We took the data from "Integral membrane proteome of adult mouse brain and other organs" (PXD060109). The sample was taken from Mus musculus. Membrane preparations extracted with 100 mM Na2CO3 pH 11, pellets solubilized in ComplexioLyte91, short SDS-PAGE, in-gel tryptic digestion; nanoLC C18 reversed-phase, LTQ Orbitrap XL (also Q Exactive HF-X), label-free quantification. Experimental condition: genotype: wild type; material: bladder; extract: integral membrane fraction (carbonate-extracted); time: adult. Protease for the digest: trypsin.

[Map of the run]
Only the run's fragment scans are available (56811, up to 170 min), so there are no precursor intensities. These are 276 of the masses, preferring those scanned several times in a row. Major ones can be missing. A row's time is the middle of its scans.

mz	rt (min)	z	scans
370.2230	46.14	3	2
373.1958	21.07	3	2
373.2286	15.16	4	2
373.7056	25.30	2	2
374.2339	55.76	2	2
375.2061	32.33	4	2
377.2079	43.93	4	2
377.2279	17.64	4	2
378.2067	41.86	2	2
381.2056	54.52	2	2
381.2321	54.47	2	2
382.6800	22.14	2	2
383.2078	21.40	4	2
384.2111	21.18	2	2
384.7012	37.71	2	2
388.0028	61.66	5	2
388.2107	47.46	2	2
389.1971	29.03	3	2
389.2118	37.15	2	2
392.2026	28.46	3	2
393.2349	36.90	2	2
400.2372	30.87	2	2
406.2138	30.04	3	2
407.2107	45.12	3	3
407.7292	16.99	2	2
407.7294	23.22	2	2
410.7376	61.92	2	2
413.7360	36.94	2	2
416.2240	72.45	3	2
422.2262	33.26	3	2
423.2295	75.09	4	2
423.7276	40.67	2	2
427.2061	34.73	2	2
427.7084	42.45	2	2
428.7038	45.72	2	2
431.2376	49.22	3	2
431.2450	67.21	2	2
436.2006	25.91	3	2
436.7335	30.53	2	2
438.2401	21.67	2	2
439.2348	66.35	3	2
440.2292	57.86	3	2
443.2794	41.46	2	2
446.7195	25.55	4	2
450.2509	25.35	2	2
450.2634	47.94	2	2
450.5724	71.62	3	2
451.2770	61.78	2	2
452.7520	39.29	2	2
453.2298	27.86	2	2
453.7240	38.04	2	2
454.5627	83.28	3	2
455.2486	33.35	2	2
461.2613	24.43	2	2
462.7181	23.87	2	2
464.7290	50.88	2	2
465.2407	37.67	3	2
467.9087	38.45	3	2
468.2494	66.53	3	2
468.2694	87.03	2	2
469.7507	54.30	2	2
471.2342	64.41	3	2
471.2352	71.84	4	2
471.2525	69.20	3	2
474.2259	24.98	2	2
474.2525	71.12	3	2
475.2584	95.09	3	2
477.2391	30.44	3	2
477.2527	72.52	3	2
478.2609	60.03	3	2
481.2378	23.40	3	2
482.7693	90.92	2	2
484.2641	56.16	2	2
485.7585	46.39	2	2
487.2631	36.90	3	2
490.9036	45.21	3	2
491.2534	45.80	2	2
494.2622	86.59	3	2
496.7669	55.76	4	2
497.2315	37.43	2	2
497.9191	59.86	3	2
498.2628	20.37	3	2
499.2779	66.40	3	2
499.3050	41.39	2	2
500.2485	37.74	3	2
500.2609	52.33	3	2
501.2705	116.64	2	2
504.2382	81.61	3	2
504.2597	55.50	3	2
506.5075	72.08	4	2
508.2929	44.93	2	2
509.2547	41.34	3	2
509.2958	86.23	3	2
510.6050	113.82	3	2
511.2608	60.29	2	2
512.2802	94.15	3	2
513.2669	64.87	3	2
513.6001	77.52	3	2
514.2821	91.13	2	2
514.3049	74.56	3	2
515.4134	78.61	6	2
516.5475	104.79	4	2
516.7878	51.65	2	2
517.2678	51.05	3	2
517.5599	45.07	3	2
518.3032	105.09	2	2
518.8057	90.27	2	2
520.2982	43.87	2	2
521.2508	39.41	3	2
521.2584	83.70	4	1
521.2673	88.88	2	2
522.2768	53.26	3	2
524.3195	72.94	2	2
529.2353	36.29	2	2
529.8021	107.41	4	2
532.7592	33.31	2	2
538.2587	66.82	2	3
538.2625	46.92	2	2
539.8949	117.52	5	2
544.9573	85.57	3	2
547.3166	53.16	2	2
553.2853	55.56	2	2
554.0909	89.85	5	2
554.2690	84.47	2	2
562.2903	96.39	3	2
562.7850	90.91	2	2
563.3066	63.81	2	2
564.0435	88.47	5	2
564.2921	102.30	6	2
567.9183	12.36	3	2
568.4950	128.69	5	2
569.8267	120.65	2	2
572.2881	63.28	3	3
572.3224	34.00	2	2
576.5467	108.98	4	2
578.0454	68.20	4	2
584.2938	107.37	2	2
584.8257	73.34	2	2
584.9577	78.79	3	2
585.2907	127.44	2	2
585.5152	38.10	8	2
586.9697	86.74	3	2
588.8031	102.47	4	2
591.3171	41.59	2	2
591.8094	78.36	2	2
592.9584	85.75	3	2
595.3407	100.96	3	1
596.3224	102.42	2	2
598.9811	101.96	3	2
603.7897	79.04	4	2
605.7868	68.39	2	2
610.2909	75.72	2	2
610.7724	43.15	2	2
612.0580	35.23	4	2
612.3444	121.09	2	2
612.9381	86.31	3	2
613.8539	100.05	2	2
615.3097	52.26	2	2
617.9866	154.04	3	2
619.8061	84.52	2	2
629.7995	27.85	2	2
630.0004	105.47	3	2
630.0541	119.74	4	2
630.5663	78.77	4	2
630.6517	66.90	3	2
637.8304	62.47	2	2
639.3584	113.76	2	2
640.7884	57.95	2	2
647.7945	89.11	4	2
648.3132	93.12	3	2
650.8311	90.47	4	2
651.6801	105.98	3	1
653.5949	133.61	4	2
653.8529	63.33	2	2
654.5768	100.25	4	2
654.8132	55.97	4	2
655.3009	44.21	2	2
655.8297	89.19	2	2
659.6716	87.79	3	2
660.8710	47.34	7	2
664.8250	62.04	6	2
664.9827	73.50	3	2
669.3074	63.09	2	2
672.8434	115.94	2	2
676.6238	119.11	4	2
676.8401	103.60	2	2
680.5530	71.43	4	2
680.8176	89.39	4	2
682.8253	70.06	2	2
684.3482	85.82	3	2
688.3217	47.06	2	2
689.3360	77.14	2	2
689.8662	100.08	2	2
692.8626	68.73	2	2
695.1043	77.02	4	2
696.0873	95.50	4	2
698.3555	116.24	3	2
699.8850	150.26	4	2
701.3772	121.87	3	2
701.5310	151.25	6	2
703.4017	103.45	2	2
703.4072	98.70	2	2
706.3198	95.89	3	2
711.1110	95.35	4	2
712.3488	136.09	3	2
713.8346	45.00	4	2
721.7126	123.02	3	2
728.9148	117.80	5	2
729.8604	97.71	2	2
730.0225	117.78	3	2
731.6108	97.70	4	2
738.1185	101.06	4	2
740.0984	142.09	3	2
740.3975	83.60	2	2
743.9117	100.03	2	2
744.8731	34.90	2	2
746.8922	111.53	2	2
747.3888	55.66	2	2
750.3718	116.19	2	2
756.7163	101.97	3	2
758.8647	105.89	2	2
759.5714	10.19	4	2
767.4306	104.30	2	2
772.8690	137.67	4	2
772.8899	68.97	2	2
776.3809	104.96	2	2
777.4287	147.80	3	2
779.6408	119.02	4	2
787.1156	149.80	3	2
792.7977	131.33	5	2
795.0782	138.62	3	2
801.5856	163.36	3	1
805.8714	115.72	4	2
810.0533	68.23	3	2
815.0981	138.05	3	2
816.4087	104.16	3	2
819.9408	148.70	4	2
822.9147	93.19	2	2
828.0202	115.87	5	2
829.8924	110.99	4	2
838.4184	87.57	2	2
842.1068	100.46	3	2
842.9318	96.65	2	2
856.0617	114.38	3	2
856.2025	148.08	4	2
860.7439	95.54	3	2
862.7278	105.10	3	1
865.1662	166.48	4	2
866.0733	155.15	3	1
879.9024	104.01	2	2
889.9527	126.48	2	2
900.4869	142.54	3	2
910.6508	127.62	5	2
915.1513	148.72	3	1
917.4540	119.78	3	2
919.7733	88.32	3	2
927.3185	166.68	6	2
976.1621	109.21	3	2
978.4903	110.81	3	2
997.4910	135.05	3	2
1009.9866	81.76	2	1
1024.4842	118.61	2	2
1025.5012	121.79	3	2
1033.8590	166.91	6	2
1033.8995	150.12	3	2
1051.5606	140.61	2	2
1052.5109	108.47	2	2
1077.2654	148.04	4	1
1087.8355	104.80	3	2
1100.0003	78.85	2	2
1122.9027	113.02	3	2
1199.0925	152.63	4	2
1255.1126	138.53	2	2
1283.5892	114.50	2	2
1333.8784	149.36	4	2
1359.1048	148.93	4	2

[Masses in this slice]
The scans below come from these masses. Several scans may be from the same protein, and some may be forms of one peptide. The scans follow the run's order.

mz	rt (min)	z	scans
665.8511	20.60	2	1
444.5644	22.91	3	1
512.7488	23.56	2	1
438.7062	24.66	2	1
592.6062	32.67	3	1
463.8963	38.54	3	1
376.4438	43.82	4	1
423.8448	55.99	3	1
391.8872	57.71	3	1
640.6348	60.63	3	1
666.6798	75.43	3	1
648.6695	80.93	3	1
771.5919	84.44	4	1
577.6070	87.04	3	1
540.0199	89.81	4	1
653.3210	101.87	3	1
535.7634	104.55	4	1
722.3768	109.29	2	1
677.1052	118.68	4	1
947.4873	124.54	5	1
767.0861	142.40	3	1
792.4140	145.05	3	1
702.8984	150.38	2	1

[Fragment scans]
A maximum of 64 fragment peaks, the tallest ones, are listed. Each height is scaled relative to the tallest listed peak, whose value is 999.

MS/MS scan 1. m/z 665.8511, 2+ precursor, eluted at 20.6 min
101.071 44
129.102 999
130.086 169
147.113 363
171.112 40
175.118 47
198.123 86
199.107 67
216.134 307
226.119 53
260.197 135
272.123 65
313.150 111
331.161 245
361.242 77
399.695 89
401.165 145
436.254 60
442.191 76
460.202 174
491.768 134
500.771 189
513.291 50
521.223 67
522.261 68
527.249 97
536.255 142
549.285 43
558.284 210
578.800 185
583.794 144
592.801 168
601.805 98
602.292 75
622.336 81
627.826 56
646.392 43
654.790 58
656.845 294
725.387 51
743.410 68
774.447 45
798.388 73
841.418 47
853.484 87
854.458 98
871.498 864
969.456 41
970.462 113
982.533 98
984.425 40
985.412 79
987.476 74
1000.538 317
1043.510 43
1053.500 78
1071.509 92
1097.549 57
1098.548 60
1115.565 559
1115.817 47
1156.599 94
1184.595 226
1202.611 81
What each peak is: y1 = 147.11, y2 = 260.20, y3 = 361.24, y5 = 646.39, y6 = 774.45, y7 = 871.50, y7²⁺ = 436.25, y8 = 1000.54, y8²⁺ = 500.77, y9 = 1115.57, y9²⁺ = 558.28, y10²⁺ = 622.34, b2 = 216.13, b3 = 331.16, b4 = 460.20, b7 = 841.42, b8 = 970.46, b9 = 1071.51, b9²⁺ = 536.26, b10 = 1184.60, b10²⁺ = 592.80, y1-H2O = 129.10, y1-NH3 = 130.09, y7-H2O = 853.48, y7-NH3 = 854.46, y8-H2O = 982.53, y8-H2O²⁺ = 491.77, y9-H2O = 1097.55, y9-NH3 = 1098.55, y9-H2O²⁺ = 549.29, b2-H2O = 198.12, b2-NH3 = 199.11, b3-H2O = 313.15, b4-H2O = 442.19, b9-H2O = 1053.50, b9-H2O²⁺ = 527.25, b10-H2O²⁺ = 583.79, a9 = 1043.51, a10 = 1156.60, prec-H2O²⁺ = 656.85, internal-PQ = 226.12, immonium Q = 101.07
Peptide call: SKDEPQRETLK, probability 99%

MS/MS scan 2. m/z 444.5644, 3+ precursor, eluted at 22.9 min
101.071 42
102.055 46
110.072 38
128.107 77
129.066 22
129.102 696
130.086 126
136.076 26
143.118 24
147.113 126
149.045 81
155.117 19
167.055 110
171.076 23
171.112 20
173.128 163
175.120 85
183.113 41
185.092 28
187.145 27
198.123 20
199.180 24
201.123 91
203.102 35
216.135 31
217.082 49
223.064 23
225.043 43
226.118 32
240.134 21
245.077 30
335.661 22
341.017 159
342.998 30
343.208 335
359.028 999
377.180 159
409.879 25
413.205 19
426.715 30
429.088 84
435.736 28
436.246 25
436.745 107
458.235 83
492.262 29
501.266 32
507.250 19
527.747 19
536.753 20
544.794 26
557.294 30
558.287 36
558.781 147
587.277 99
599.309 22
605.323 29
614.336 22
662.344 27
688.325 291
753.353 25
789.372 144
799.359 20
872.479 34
Compared with scan 1, the neutral mass is about 0.98 Da heavier. Shared peaks include that scan's b2 and y1. Shifted by that mass, divided by the ion's charge: that scan's b9²⁺ to 536.75, y7 to 872.48, y7²⁺ to 436.75, y8²⁺ to 501.27, y9²⁺ to 558.78.
What each peak is: y1 = 147.11, y7 = 872.48, y7²⁺ = 436.75, y8²⁺ = 501.27, y9²⁺ = 558.78, b2 = 216.14, b9²⁺ = 536.75, y1-H2O = 129.10, y1-NH3 = 130.09, y8-H2O²⁺ = 492.26, b2-H2O = 198.12, b9-H2O²⁺ = 527.75, immonium E = 102.06
Peptide call: SKDEPQ[+0.9840]RETLK, probability 70%

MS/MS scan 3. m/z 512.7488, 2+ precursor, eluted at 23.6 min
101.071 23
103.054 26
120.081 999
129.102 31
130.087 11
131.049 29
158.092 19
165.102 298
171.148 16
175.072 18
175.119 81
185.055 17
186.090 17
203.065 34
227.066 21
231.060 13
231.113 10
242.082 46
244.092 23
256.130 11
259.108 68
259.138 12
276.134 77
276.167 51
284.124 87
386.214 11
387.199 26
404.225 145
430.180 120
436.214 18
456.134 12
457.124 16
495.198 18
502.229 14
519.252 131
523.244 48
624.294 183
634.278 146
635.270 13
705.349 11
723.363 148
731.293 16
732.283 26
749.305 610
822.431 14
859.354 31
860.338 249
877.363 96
What each peak is: y1 = 175.12, y4 = 436.21, y5 = 523.24, y6 = 624.29, y7 = 723.36, y8 = 822.43, b2 = 203.07, y1-NH3 = 158.09, y7-H2O = 705.35, b2-H2O = 185.06, b3-H2O = 284.12, a2 = 175.07
Peptide call: DSVVTSSSSR, probability 99%
Probably mixed in: FQDDDQTR (2+, m/z 512.72): b2 = 276.13, y2 = 276.17, y3 = 404.23, y4 = 519.25, y5 = 634.28, y6 = 749.31, y7 = 877.36

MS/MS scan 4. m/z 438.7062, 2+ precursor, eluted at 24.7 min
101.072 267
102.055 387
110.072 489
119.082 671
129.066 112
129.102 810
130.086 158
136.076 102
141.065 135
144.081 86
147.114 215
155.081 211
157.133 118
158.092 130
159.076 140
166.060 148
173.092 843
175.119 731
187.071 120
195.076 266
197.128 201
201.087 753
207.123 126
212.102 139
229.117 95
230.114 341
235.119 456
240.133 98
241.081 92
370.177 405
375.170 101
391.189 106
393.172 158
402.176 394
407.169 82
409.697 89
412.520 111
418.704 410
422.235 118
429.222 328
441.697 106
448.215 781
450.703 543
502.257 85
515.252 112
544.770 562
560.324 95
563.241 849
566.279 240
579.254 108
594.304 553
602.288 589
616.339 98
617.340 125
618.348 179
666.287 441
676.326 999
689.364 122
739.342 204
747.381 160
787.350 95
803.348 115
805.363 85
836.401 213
What each peak is: y1 = 175.12, y3 = 391.19, y4 = 448.22, y5 = 563.24, y6 = 676.33, y7 = 805.36, b2 = 201.09, y1-NH3 = 158.09, y7-H2O = 787.35, a2 = 173.09, immonium E = 102.06
Peptide call: AELDGSER, probability 99%

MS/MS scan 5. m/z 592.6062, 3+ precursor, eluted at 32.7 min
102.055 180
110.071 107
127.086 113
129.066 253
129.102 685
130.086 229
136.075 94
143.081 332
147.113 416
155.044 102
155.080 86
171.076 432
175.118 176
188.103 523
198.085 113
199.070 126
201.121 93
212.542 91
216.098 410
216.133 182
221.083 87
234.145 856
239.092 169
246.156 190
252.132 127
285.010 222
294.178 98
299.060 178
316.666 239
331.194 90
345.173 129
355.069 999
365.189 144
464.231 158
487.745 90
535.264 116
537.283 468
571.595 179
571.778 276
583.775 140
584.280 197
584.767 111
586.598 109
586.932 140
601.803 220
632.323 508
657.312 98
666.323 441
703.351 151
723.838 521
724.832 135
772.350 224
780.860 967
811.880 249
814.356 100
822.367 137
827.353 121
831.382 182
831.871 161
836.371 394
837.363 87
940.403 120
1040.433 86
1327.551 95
What each peak is: y1 = 147.11, y2 = 234.15, y4 = 464.23, y6 = 632.32, y6²⁺ = 316.67, y9²⁺ = 487.75, y10²⁺ = 537.28, y11²⁺ = 601.80, y12²⁺ = 666.32, y13²⁺ = 723.84, y14²⁺ = 780.86, y15²⁺ = 831.38, b2 = 216.10, y1-H2O = 129.10, y1-NH3 = 130.09, y2-H2O = 216.13, y3-H2O = 345.17, y12-H2O²⁺ = 657.31, y14-NH3²⁺ = 772.35, b2-H2O = 198.09, b2-NH3 = 199.07, b8-H2O = 940.40, a2 = 188.10, prec-H2O³⁺ = 586.60, prec-NH3³⁺ = 586.93, immonium E = 102.06
Peptide call: NTNDEEVRDAPATESK, probability 99%

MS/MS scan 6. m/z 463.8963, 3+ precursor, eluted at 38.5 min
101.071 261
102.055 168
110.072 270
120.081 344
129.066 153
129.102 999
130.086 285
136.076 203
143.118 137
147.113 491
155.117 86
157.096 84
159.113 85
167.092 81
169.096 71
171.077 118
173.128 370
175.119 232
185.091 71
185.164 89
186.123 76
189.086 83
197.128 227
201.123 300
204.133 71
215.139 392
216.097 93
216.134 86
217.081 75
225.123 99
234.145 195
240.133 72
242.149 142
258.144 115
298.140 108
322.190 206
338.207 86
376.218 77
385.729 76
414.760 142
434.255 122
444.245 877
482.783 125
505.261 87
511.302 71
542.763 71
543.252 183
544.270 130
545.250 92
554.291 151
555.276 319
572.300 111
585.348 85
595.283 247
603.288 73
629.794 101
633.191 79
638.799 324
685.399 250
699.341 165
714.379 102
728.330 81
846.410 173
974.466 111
What each peak is: y1 = 147.11, y2 = 234.15, y4 = 376.22, y5 = 505.26, y6 = 699.34, y7 = 846.41, y8 = 974.47, y10²⁺ = 595.28, y11²⁺ = 638.80, b2 = 201.12, b5 = 544.27, b9²⁺ = 543.25, y1-H2O = 129.10, y1-NH3 = 130.09, y2-H2O = 216.13, y9-H2O²⁺ = 542.76, y11-H2O²⁺ = 629.79, a2 = 173.13, immonium Q = 101.07, immonium E = 102.06, immonium H = 110.07, immonium F = 120.08
Peptide call: LSSQQFH[+57.0215]EAASK, probability 75%

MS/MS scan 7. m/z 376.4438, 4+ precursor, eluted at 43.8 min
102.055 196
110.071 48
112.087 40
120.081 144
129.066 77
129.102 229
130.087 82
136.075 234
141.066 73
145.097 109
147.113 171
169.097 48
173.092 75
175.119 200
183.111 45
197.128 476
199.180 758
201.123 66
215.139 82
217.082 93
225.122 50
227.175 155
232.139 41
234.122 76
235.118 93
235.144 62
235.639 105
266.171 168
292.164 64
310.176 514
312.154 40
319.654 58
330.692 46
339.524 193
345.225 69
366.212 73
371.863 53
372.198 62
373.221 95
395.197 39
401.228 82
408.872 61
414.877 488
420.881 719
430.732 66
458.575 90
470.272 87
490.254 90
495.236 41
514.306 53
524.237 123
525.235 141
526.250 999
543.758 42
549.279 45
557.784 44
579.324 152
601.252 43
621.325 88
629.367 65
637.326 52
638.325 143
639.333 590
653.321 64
What each peak is: y1 = 175.12, y4²⁺ = 266.17, y5²⁺ = 330.69, y6²⁺ = 366.21, y7²⁺ = 430.73, y8³⁺ = 339.52, y10³⁺ = 420.88, y11³⁺ = 458.58, y3-NH3 = 401.23, y4-NH3 = 514.31, y9-NH3²⁺ = 557.78, b2-H2O = 225.12, a1 = 102.06, a2 = 215.14, immonium R-NH3 = 112.09
Peptide call: ELEDREAELSRR, probability 99%

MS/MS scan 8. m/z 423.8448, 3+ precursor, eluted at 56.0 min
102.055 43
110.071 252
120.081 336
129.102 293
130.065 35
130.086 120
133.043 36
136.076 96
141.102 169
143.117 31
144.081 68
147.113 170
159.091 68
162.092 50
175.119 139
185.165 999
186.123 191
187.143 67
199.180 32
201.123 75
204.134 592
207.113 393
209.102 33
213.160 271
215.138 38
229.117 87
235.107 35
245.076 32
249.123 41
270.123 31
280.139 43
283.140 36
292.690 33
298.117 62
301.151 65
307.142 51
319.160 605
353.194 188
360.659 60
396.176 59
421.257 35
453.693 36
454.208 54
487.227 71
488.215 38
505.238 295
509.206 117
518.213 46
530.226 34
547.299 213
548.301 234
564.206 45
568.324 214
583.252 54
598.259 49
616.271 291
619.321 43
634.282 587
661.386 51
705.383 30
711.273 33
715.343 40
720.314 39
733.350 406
What each peak is: y1 = 147.11, y2 = 307.14, y3 = 454.21, y4 = 583.25, y5 = 720.31, y5²⁺ = 360.66, y6²⁺ = 396.18, y7²⁺ = 453.69, y8²⁺ = 518.21, b2 = 235.11, y1-H2O = 129.10, y1-NH3 = 130.09, y8-H2O²⁺ = 509.21, a2 = 207.11, immonium E = 102.06, immonium H = 110.07, immonium F = 120.08, immonium C(cam) = 133.04
Peptide call: SFEDAHEFC[+57.0215]K, probability 99%

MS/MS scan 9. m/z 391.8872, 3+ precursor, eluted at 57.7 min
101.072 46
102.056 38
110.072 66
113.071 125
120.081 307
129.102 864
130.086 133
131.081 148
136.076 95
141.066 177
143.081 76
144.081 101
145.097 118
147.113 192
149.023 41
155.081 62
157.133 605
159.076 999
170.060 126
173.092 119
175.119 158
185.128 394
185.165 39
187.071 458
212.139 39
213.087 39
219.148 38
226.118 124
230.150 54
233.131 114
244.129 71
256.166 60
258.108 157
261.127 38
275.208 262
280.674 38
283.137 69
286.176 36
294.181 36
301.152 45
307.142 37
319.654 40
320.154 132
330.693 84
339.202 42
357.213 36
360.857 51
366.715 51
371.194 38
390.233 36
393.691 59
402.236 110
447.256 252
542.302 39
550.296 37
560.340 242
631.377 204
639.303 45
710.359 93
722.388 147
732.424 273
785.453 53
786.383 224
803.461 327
What each peak is: y1 = 147.11, y2 = 275.21, y3 = 390.23, y4 = 447.26, y5 = 560.34, y5²⁺ = 280.67, y6 = 631.38, y7 = 732.42, y7²⁺ = 366.72, y8 = 803.46, y8²⁺ = 402.24, b2 = 187.07, b3 = 258.11, b4 = 371.19, y1-H2O = 129.10, y1-NH3 = 130.09, y8-H2O = 785.45, a2 = 159.08, internal-AA = 143.08, internal-AT-CO = 145.10, internal-AT-H2O = 155.08, internal-AL-CO = 157.13, internal-AT = 173.09, internal-AL = 185.13, internal-DK = 244.13, internal-AAL = 256.17, internal-LAT = 286.18, internal-GDK = 301.15, internal-ALAT = 357.21
Peptide call: DAALATALGDKK, probability 99%

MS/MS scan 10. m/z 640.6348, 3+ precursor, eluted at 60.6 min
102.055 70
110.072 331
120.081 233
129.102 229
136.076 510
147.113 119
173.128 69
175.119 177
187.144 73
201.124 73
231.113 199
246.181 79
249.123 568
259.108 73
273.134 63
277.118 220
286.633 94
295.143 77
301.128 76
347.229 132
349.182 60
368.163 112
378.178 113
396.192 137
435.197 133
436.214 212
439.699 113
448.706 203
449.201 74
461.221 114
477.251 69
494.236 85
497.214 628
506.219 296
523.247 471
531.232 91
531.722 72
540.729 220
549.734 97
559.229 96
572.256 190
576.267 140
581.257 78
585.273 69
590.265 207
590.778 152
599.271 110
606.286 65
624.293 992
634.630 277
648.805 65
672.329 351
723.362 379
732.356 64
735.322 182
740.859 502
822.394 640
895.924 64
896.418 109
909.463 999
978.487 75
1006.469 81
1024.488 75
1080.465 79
Against scan 3, the neutral mass is about 895.40 Da heavier. The peaks in common include that scan's y1, y4, y5, y6 and y7.
What each peak is: y1 = 175.12, y3 = 349.18, y4 = 436.21, y5 = 523.25, y6 = 624.29, y7 = 723.36, y9 = 909.46, y10 = 1024.49, y12²⁺ = 672.33, y13²⁺ = 740.86, y14²⁺ = 822.39, y15²⁺ = 895.92, b2 = 277.12, b6²⁺ = 448.71, b7²⁺ = 506.22, b8²⁺ = 549.73, b9²⁺ = 599.27, b10²⁺ = 648.81, y6-H2O = 606.29, y10-H2O = 1006.47, b2-H2O = 259.11, b4-H2O = 559.23, b6-H2O²⁺ = 439.70, b7-H2O²⁺ = 497.21, b8-H2O²⁺ = 540.73, b9-H2O²⁺ = 590.27, a1 = 102.06, a2 = 249.12, prec-H2O³⁺ = 634.63, internal-VT-CO = 173.13, internal-VT = 201.12, internal-YH-CO = 273.13, internal-YH = 301.13, internal-YRD = 435.20, internal-HYRD = 572.26, immonium H = 110.07, immonium F = 120.08, immonium Y = 136.08, y15²⁺+i = 896.42
Peptide call: EFYHYRDSVVTSSSSR, probability 99%

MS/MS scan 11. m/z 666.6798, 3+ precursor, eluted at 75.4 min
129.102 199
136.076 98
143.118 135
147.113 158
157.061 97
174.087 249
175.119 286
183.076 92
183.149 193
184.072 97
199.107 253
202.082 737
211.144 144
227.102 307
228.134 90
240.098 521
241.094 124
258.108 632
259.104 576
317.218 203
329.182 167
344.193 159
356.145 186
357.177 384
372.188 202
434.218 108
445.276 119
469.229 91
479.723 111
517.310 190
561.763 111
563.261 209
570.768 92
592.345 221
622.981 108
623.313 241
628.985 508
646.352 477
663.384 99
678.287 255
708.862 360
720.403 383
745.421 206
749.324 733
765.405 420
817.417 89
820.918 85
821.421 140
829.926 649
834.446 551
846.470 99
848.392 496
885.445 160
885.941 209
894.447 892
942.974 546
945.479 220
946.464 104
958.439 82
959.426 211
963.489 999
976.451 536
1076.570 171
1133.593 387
What each peak is: y1 = 175.12, y4 = 517.31, y5 = 646.35, y6 = 745.42, y7 = 846.47, y12²⁺ = 708.86, y13²⁺ = 765.41, y14²⁺ = 829.93, y15²⁺ = 894.45, y16²⁺ = 942.97, y16³⁺ = 628.99, b2 = 211.14, b4 = 469.23, y14-H2O²⁺ = 820.92, y15-H2O²⁺ = 885.45, y15-NH3²⁺ = 885.94, a2 = 183.15, internal-PEE = 356.15, y14-H2O²⁺+i = 821.42
Peptide call: LPEELGRDQNTVETLQR, probability 99%

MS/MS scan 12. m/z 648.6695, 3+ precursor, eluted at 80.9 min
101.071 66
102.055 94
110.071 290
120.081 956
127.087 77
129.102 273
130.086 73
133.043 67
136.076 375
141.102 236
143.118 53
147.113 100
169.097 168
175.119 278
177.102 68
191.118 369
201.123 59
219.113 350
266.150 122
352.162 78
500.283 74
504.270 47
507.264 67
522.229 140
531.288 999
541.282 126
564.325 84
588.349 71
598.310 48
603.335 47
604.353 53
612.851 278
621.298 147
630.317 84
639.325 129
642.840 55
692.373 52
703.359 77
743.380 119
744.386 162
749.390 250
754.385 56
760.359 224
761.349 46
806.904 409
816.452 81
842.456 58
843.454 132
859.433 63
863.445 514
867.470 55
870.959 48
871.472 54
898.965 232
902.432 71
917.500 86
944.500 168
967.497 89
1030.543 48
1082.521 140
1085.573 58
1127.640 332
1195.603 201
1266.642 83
What each peak is: y1 = 175.12, y5 = 531.29, y5²⁺ = 266.15, y8 = 760.36, y9 = 859.43, y13²⁺ = 642.84, y14²⁺ = 692.37, y15²⁺ = 749.39, y16²⁺ = 806.90, y17²⁺ = 863.45, y18²⁺ = 898.97, b2 = 219.11, b10 = 1085.57, y13-H2O = 1266.64, b9-NH3 = 967.50, a2 = 191.12, internal-PA-CO = 141.10, internal-PA = 169.10, internal-TV = 201.12, immonium F = 120.08
Peptide call: FALDNVRPATVGGDPSTAR, probability 99%

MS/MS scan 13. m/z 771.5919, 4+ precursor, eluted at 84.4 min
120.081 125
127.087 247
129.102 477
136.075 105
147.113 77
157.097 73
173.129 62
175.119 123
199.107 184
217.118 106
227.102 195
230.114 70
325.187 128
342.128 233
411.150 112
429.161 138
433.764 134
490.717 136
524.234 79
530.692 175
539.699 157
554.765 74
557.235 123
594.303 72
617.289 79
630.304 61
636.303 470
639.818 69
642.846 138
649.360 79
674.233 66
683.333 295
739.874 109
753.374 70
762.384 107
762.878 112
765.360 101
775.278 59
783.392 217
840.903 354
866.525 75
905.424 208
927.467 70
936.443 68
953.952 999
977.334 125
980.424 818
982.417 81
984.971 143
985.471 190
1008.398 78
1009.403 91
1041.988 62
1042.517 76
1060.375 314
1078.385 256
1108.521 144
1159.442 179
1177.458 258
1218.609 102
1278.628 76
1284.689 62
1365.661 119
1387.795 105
What each peak is: y1 = 175.12, y4 = 594.30, y7 = 980.42, y7²⁺ = 490.72, y8 = 1108.52, y8²⁺ = 554.77, y10 = 1278.63, y10²⁺ = 639.82, y11 = 1365.66, y11²⁺ = 683.33, y12²⁺ = 739.87, y13²⁺ = 783.39, y14²⁺ = 840.90, y15²⁺ = 905.42, y16²⁺ = 953.95, y16³⁺ = 636.30, b6 = 674.23, b7 = 775.28, b9 = 977.33, b10 = 1078.39, b10²⁺ = 539.70, b11 = 1177.46, b10-H2O = 1060.38, b10-H2O²⁺ = 530.69, b11-H2O = 1159.44, internal-PE-CO = 199.11, internal-PE = 227.10, internal-PED = 342.13, internal-PEDS = 429.16, immonium F = 120.08, immonium Y = 136.08
Peptide call: GDGFHC[+57.0215]TSDTVPEDSISGLKPC[+57.0215]EYQQR, probability 99%

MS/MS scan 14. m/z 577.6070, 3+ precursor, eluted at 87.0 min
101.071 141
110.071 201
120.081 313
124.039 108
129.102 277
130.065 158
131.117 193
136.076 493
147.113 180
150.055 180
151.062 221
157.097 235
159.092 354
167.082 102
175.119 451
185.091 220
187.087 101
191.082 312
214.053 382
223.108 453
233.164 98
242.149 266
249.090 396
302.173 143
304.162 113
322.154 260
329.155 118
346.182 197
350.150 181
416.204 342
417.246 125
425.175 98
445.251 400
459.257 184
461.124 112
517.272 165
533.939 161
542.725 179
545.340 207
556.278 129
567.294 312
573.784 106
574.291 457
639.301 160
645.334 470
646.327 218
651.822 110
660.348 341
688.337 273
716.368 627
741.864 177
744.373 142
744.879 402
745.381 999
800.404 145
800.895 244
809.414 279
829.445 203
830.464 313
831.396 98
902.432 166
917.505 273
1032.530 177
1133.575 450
What each peak is: y1 = 175.12, y2 = 304.16, y3 = 417.25, y4 = 545.34, y7 = 830.46, y8 = 917.51, y8²⁺ = 459.26, y9 = 1032.53, y10 = 1133.58, y10²⁺ = 567.29, y12²⁺ = 741.86, b2 = 249.09, y11-NH3²⁺ = 651.82, b2-CH4SO = 185.09, immonium Y = 136.08, immonium W = 159.09
Peptide call: TM[+15.9949]YWTDSGLDKIER, probability 99%

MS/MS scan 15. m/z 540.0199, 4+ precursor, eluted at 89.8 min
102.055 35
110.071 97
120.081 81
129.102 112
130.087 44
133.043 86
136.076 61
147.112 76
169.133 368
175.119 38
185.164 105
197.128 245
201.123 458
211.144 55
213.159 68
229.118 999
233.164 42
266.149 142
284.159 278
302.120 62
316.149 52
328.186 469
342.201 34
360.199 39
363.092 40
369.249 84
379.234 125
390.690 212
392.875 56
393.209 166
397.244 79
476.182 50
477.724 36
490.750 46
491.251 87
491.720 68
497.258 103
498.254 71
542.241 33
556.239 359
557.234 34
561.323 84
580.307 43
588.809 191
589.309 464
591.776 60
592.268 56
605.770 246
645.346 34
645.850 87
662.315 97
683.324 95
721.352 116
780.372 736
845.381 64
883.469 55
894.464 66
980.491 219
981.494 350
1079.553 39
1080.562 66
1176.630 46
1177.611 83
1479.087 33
What each peak is: y1 = 147.11, y5 = 561.32, y6 = 721.35, b7²⁺ = 491.72, b8²⁺ = 556.24, b9²⁺ = 605.77, b10²⁺ = 662.32, y1-H2O = 129.10, y1-NH3 = 130.09, a1 = 133.04, immonium E = 102.06, immonium H = 110.07, immonium Y = 136.08
Peptide call: C[+57.0215]YRDHLHEVLLC[+57.0215]SDLVK, probability 99%
Probably mixed in: VEVLPVSLPGEHGQR (3+, m/z 539.63): y1 = 175.12, b2 = 229.12, b3 = 328.19, y3 = 360.20, y4 = 497.26, y6 = 683.32, y7 = 780.37, y9 = 980.49, y10 = 1079.55

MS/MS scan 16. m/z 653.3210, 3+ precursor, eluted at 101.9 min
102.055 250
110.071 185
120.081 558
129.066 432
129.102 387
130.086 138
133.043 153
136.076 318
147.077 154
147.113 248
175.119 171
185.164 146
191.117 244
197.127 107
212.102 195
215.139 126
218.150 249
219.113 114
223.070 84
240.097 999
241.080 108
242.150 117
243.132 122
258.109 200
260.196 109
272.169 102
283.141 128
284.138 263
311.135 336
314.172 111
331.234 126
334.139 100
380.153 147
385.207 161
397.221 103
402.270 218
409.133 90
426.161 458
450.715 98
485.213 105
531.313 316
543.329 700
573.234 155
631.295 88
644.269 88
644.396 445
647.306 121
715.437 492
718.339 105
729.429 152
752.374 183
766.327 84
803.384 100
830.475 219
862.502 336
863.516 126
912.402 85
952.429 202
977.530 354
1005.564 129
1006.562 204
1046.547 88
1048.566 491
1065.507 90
What each peak is: y1 = 147.11, y2 = 260.20, y4 = 543.33, y4²⁺ = 272.17, y6 = 729.43, y7 = 830.48, y9 = 1046.55, b2 = 219.11, b4 = 485.21, b7 = 752.37, b8 = 912.40, y1-H2O = 129.10, y1-NH3 = 130.09, a2 = 191.12, internal-TSVP = 385.21, internal-PWI = 397.22, internal-PGLC[+57.0215]SE = 644.27, immonium E = 102.06, immonium H = 110.07, immonium F = 120.08, immonium C(cam) = 133.04
Peptide call: AFEHPGLC[+57.0215]SETSVPWIK, probability 99%
Probably mixed in: EQADFAIEALAK (2+, m/z 653.34): y2 = 218.15, b2 = 258.11, y3 = 331.23, y4 = 402.27, y5 = 531.31, y6 = 644.40, y7 = 715.44, y8 = 862.50, y9 = 977.53, y10 = 1048.57

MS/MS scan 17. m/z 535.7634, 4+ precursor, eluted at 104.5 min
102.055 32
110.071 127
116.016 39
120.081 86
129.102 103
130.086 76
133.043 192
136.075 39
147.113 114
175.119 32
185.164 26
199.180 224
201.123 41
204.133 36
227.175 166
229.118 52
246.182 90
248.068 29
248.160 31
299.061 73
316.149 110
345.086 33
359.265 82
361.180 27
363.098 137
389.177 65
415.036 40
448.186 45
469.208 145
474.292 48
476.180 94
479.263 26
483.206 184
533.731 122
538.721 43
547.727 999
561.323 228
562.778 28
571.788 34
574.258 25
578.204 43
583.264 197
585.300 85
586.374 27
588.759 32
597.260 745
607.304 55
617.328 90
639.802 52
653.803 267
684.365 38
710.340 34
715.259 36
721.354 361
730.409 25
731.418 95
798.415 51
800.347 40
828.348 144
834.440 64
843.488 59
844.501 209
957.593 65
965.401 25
Against scan 15, this peptide measures about 17.03 Da lighter. The peaks in common include scan 15's y1, y5 and y6. Shifted by that mass, divided by the ion's charge: scan 15's b7²⁺ to 483.21, b8²⁺ to 547.73, b9²⁺ to 597.26, b10²⁺ to 653.80.
What each peak is: y1 = 147.11, y2 = 246.18, y3 = 359.27, y4 = 474.29, y5 = 561.32, y6 = 721.35, y6²⁺ = 361.18, y7 = 834.44, b4 = 578.20, b5 = 715.26, b6 = 828.35, b7 = 965.40, b7²⁺ = 483.21, b8²⁺ = 547.73, b9²⁺ = 597.26, b10²⁺ = 653.80, b11²⁺ = 710.34, y1-H2O = 129.10, y1-NH3 = 130.09, b8-H2O²⁺ = 538.72, a1 = 116.02, a6 = 800.35, internal-LL-CO = 199.18, internal-EV-CO = 201.12, internal-LL = 227.18, internal-EV = 229.12, internal-C[+57.0215]S = 248.07, internal-SDL = 316.15, internal-C[+57.0215]SD-H2O = 345.09, internal-C[+57.0215]SD = 363.10, internal-LC[+57.0215]SD = 476.18, internal-LHEV = 479.26, immonium E = 102.06, immonium H = 110.07, immonium C(cam) = 133.04, immonium Y = 136.08
Peptide call: C[+39.9949]YRDHLHEVLLC[+57.0215]SDLVK, probability 70%

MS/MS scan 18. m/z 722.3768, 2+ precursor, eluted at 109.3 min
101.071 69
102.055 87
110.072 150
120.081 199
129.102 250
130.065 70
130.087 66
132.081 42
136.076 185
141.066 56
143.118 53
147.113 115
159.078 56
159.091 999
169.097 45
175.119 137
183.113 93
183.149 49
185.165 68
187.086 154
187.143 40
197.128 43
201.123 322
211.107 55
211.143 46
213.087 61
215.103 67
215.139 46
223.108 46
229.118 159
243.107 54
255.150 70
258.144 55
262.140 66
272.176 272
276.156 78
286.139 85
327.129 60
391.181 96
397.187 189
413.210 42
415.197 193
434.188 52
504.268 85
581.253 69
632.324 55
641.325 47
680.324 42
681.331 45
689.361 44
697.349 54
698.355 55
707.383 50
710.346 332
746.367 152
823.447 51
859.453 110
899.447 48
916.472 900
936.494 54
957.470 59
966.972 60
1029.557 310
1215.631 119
What each peak is: y1 = 147.11, y2 = 276.16, y3 = 391.18, y4 = 504.27, y5 = 632.32, y6 = 746.37, y7 = 859.45, y8 = 916.47, y9 = 1029.56, y10 = 1215.63, b2 = 229.12, b3 = 415.20, y1-H2O = 129.10, y1-NH3 = 130.09, y2-H2O = 258.14, y8-NH3 = 899.45, b2-H2O = 211.11, b3-H2O = 397.19, a1 = 102.06, a2 = 201.12, internal-NQ = 243.11, immonium Q = 101.07, immonium W = 159.09
Peptide call: EVWIGLNQLDEK, probability 99%

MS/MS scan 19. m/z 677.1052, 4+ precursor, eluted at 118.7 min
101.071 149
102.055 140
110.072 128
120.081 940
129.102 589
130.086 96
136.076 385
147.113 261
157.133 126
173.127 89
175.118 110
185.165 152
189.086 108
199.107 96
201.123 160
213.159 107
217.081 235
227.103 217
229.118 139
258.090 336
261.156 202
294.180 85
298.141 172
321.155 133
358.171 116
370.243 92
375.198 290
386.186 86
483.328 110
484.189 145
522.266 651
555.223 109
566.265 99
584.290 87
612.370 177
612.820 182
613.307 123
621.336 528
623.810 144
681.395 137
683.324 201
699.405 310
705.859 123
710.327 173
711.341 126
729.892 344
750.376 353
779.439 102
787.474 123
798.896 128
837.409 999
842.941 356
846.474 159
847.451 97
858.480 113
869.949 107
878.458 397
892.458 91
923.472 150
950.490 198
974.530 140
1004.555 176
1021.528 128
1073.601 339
What each peak is: y1 = 147.11, y2 = 261.16, y3 = 375.20, y4 = 522.27, y5 = 621.34, y6 = 750.38, y7 = 837.41, y8 = 950.49, y9 = 1021.53, b3 = 370.24, b4 = 483.33, b5 = 612.37, b6 = 699.41, b7 = 846.47, b8 = 974.53, b9 = 1073.60, b12²⁺ = 729.89, b14²⁺ = 842.94, b15²⁺ = 878.46, y1-H2O = 129.10, y1-NH3 = 130.09, y3-NH3 = 358.17, b2-H2O²⁺ = 120.08, b6-H2O = 681.40, b15-NH3²⁺ = 869.95, internal-IS-CO = 173.13, internal-ES-CO = 189.09, internal-PE-CO = 199.11, internal-IS = 201.12, internal-ES = 217.08, internal-PE = 227.10, internal-EV = 229.12, internal-PC[+57.0215] = 258.09, internal-PEA = 298.14, internal-KPC[+57.0215] = 386.19, internal-PC[+57.0215]PE = 484.19, internal-PC[+57.0215]PEA = 555.22, immonium Q = 101.07, immonium E = 102.06
Peptide call: KQLLESFQVKPC[+57.0215]PEAISEVFNNK, probability 99%

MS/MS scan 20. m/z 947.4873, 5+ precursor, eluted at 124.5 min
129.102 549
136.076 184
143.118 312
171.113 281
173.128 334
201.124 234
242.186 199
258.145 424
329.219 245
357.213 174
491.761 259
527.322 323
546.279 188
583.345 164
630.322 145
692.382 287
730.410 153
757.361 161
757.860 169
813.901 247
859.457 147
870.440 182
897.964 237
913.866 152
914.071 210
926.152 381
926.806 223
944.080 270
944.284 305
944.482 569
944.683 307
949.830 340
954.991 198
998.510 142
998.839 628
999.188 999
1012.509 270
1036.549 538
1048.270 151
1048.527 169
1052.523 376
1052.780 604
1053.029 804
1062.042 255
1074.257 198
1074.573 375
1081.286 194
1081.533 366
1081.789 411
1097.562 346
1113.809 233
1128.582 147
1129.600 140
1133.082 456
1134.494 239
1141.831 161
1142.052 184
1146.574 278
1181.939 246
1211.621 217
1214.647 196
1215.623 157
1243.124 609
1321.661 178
What each peak is: none
Peptide call: unassigned

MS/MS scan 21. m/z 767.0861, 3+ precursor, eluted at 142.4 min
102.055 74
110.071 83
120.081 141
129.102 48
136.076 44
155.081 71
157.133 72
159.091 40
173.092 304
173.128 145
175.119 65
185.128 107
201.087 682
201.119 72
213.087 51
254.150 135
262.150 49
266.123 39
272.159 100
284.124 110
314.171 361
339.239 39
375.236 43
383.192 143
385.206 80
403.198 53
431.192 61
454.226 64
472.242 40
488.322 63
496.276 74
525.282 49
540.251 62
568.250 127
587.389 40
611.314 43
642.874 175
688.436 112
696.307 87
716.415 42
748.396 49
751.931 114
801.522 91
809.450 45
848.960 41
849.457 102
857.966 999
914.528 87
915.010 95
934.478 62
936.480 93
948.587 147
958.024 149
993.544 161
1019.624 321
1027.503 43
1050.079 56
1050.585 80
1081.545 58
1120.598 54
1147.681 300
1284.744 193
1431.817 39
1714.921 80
What each peak is: y1 = 175.12, y2 = 262.15, y3 = 375.24, y4 = 488.32, y5 = 587.39, y6 = 688.44, y7 = 801.52, y8 = 948.59, y9 = 1019.62, y10 = 1147.68, y11 = 1284.74, y11²⁺ = 642.87, y12 = 1431.82, y12²⁺ = 716.42, y13²⁺ = 751.93, y14²⁺ = 809.45, y15 = 1714.92, y15²⁺ = 857.97, y17²⁺ = 958.02, y18²⁺ = 993.54, y19²⁺ = 1050.08, b2 = 201.09, b3 = 314.17, b4 = 385.21, b5 = 472.24, y15-H2O²⁺ = 848.96, y15-NH3²⁺ = 849.46, b5-H2O = 454.23, a2 = 173.09, internal-LA-CO = 157.13, internal-LA = 185.13, internal-PD = 213.09, internal-LAS-H2O = 254.15, internal-HQ = 266.12, internal-LAS = 272.16, internal-PDA = 284.12, internal-PDAF = 431.19, internal-PDAFH = 568.25, internal-PDAFHQ = 696.31, immonium E = 102.06, immonium H = 110.07, immonium F = 120.08, y19²⁺+i = 1050.59
Peptide call: AELASIPDAFHQAFLTVLLSR, probability 99%

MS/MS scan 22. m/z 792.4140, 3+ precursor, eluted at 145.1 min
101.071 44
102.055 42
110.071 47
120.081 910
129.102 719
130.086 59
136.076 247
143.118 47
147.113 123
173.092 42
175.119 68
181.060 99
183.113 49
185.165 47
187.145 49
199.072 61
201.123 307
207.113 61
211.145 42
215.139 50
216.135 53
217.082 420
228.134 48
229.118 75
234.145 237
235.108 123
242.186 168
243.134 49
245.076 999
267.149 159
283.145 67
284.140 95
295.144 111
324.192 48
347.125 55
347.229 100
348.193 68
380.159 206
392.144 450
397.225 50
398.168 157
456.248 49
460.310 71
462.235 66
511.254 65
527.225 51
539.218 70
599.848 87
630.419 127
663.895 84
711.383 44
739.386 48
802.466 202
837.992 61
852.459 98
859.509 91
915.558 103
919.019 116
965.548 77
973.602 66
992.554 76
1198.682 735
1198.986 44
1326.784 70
What each peak is: y1 = 147.11, y2 = 234.15, y3 = 347.23, y4 = 460.31, y6 = 630.42, y8 = 802.47, y9 = 915.56, y11 = 1198.68, y11²⁺ = 599.85, y12 = 1326.78, y12²⁺ = 663.90, y16²⁺ = 919.02, y17²⁺ = 992.55, b2 = 245.08, b3 = 392.14, b4 = 539.22, y1-H2O = 129.10, y1-NH3 = 130.09, y2-H2O = 216.14, a2 = 217.08, internal-IS-H2O = 183.11, internal-IS = 201.12, internal-SF-CO = 207.11, internal-SF = 235.11, internal-LK = 242.19, internal-FF-CO = 267.15, internal-PW = 284.14, internal-FF = 295.14, internal-SFL = 348.19, internal-FYS-H2O = 380.16, internal-PWL = 397.23, internal-FYS = 398.17, internal-YSFL = 511.25, immonium E = 102.06, immonium F = 120.08, immonium Y = 136.08
Peptide call: DEFFYSFLKPWLGDGLLISK, probability 99%

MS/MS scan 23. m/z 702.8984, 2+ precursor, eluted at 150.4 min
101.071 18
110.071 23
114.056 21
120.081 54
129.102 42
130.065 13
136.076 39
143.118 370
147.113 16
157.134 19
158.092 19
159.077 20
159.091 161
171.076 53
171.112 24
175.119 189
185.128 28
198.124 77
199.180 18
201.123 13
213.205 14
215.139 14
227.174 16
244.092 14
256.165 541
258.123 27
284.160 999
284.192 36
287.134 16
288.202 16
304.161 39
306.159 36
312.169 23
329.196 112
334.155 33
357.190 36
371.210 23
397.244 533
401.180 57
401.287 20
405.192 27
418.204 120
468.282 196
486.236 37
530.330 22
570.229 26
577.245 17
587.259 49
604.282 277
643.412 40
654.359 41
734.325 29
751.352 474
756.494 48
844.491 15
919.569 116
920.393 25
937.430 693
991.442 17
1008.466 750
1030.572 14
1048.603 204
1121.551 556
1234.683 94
What each peak is: y1 = 175.12, y2 = 288.20, y3 = 401.29, y4 = 530.33, y5 = 643.41, y6 = 756.49, y7 = 919.57, y8 = 1048.60, y9 = 1234.68, b1 = 171.11, b2 = 357.19, b3 = 486.24, y1-NH3 = 158.09, a1 = 143.12, a2 = 329.20, immonium Y = 136.08, immonium W = 159.09
Peptide call: [+57.0215]-LWEYLLELLR, probability 75%

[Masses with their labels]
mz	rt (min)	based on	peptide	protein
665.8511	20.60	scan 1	SKDEPQRETLK	Cd9
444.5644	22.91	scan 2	SKDEPQ[+0.9840]RETLK (uncertain)	Cd9, if the peptide is right
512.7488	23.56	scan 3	DSVVTSSSSR	Nid2
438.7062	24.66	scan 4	AELDGSER	Nid2
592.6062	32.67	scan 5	NTNDEEVRDAPATESK	Pla2r1
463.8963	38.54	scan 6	LSSQQFH[+57.0215]EAASK (uncertain)	Chchd6, if the peptide is right
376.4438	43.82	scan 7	ELEDREAELSRR	Chchd6
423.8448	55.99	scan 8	SFEDAHEFC[+57.0215]K	Pla2r1
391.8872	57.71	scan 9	DAALATALGDKK	Lmnb1
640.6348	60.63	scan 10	EFYHYRDSVVTSSSSR	Nid2
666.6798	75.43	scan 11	LPEELGRDQNTVETLQR	Sptbn1
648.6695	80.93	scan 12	FALDNVRPATVGGDPSTAR	Nid2
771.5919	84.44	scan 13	GDGFHC[+57.0215]TSDTVPEDSISGLKPC[+57.0215]EYQQR	Nid2
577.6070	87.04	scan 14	TM[+15.9949]YWTDSGLDKIER	Nid2
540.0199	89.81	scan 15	C[+57.0215]YRDHLHEVLLC[+57.0215]SDLVK	Chchd6
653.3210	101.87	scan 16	AFEHPGLC[+57.0215]SETSVPWIK	Pla2r1
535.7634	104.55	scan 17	C[+39.9949]YRDHLHEVLLC[+57.0215]SDLVK (uncertain)	Chchd6, if the peptide is right
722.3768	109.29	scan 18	EVWIGLNQLDEK	Pla2r1
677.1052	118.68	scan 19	KQLLESFQVKPC[+57.0215]PEAISEVFNNK	Cd9
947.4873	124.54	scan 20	unassigned	-
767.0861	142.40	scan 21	AELASIPDAFHQAFLTVLLSR	Pla2r1
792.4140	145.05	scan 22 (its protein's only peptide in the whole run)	DEFFYSFLKPWLGDGLLISK	a variant or close relative of Cyp4f16 (rests on one peptide)
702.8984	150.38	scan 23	[+57.0215]-LWEYLLELLR (uncertain)	Sptbn1, if the peptide is right

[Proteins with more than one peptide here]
- Scans 1 and 19: 2 peptides of CD9 antigen (Cd9, P40240). These scans cover residues 132-142 and 168-190 of its 226 residues. Scan 2 may belong here too.
- Scans 3, 4, 10, 12, 13 and 14: 6 peptides of Nidogen-2 (Nid2, O88322). These scans cover residues 275-293, 691-706, 947-973 and 1227-1248 of its 1403 residues.
- Scans 5, 8, 16, 18 and 21: 5 peptides of Secretory phospholipase A2 receptor (Pla2r1, Q62028). These scans cover residues 292-303, 1146-1166, 1239-1255, 1271-1280 and 1460-1475 of its 1487 residues.
- Scans 7 and 15: 2 peptides of MICOS complex subunit Mic25 (Chchd6, Q91VN4). These scans cover residues 178-189 and 245-261 of its 273 residues. Scans 6 and 17 may belong here too.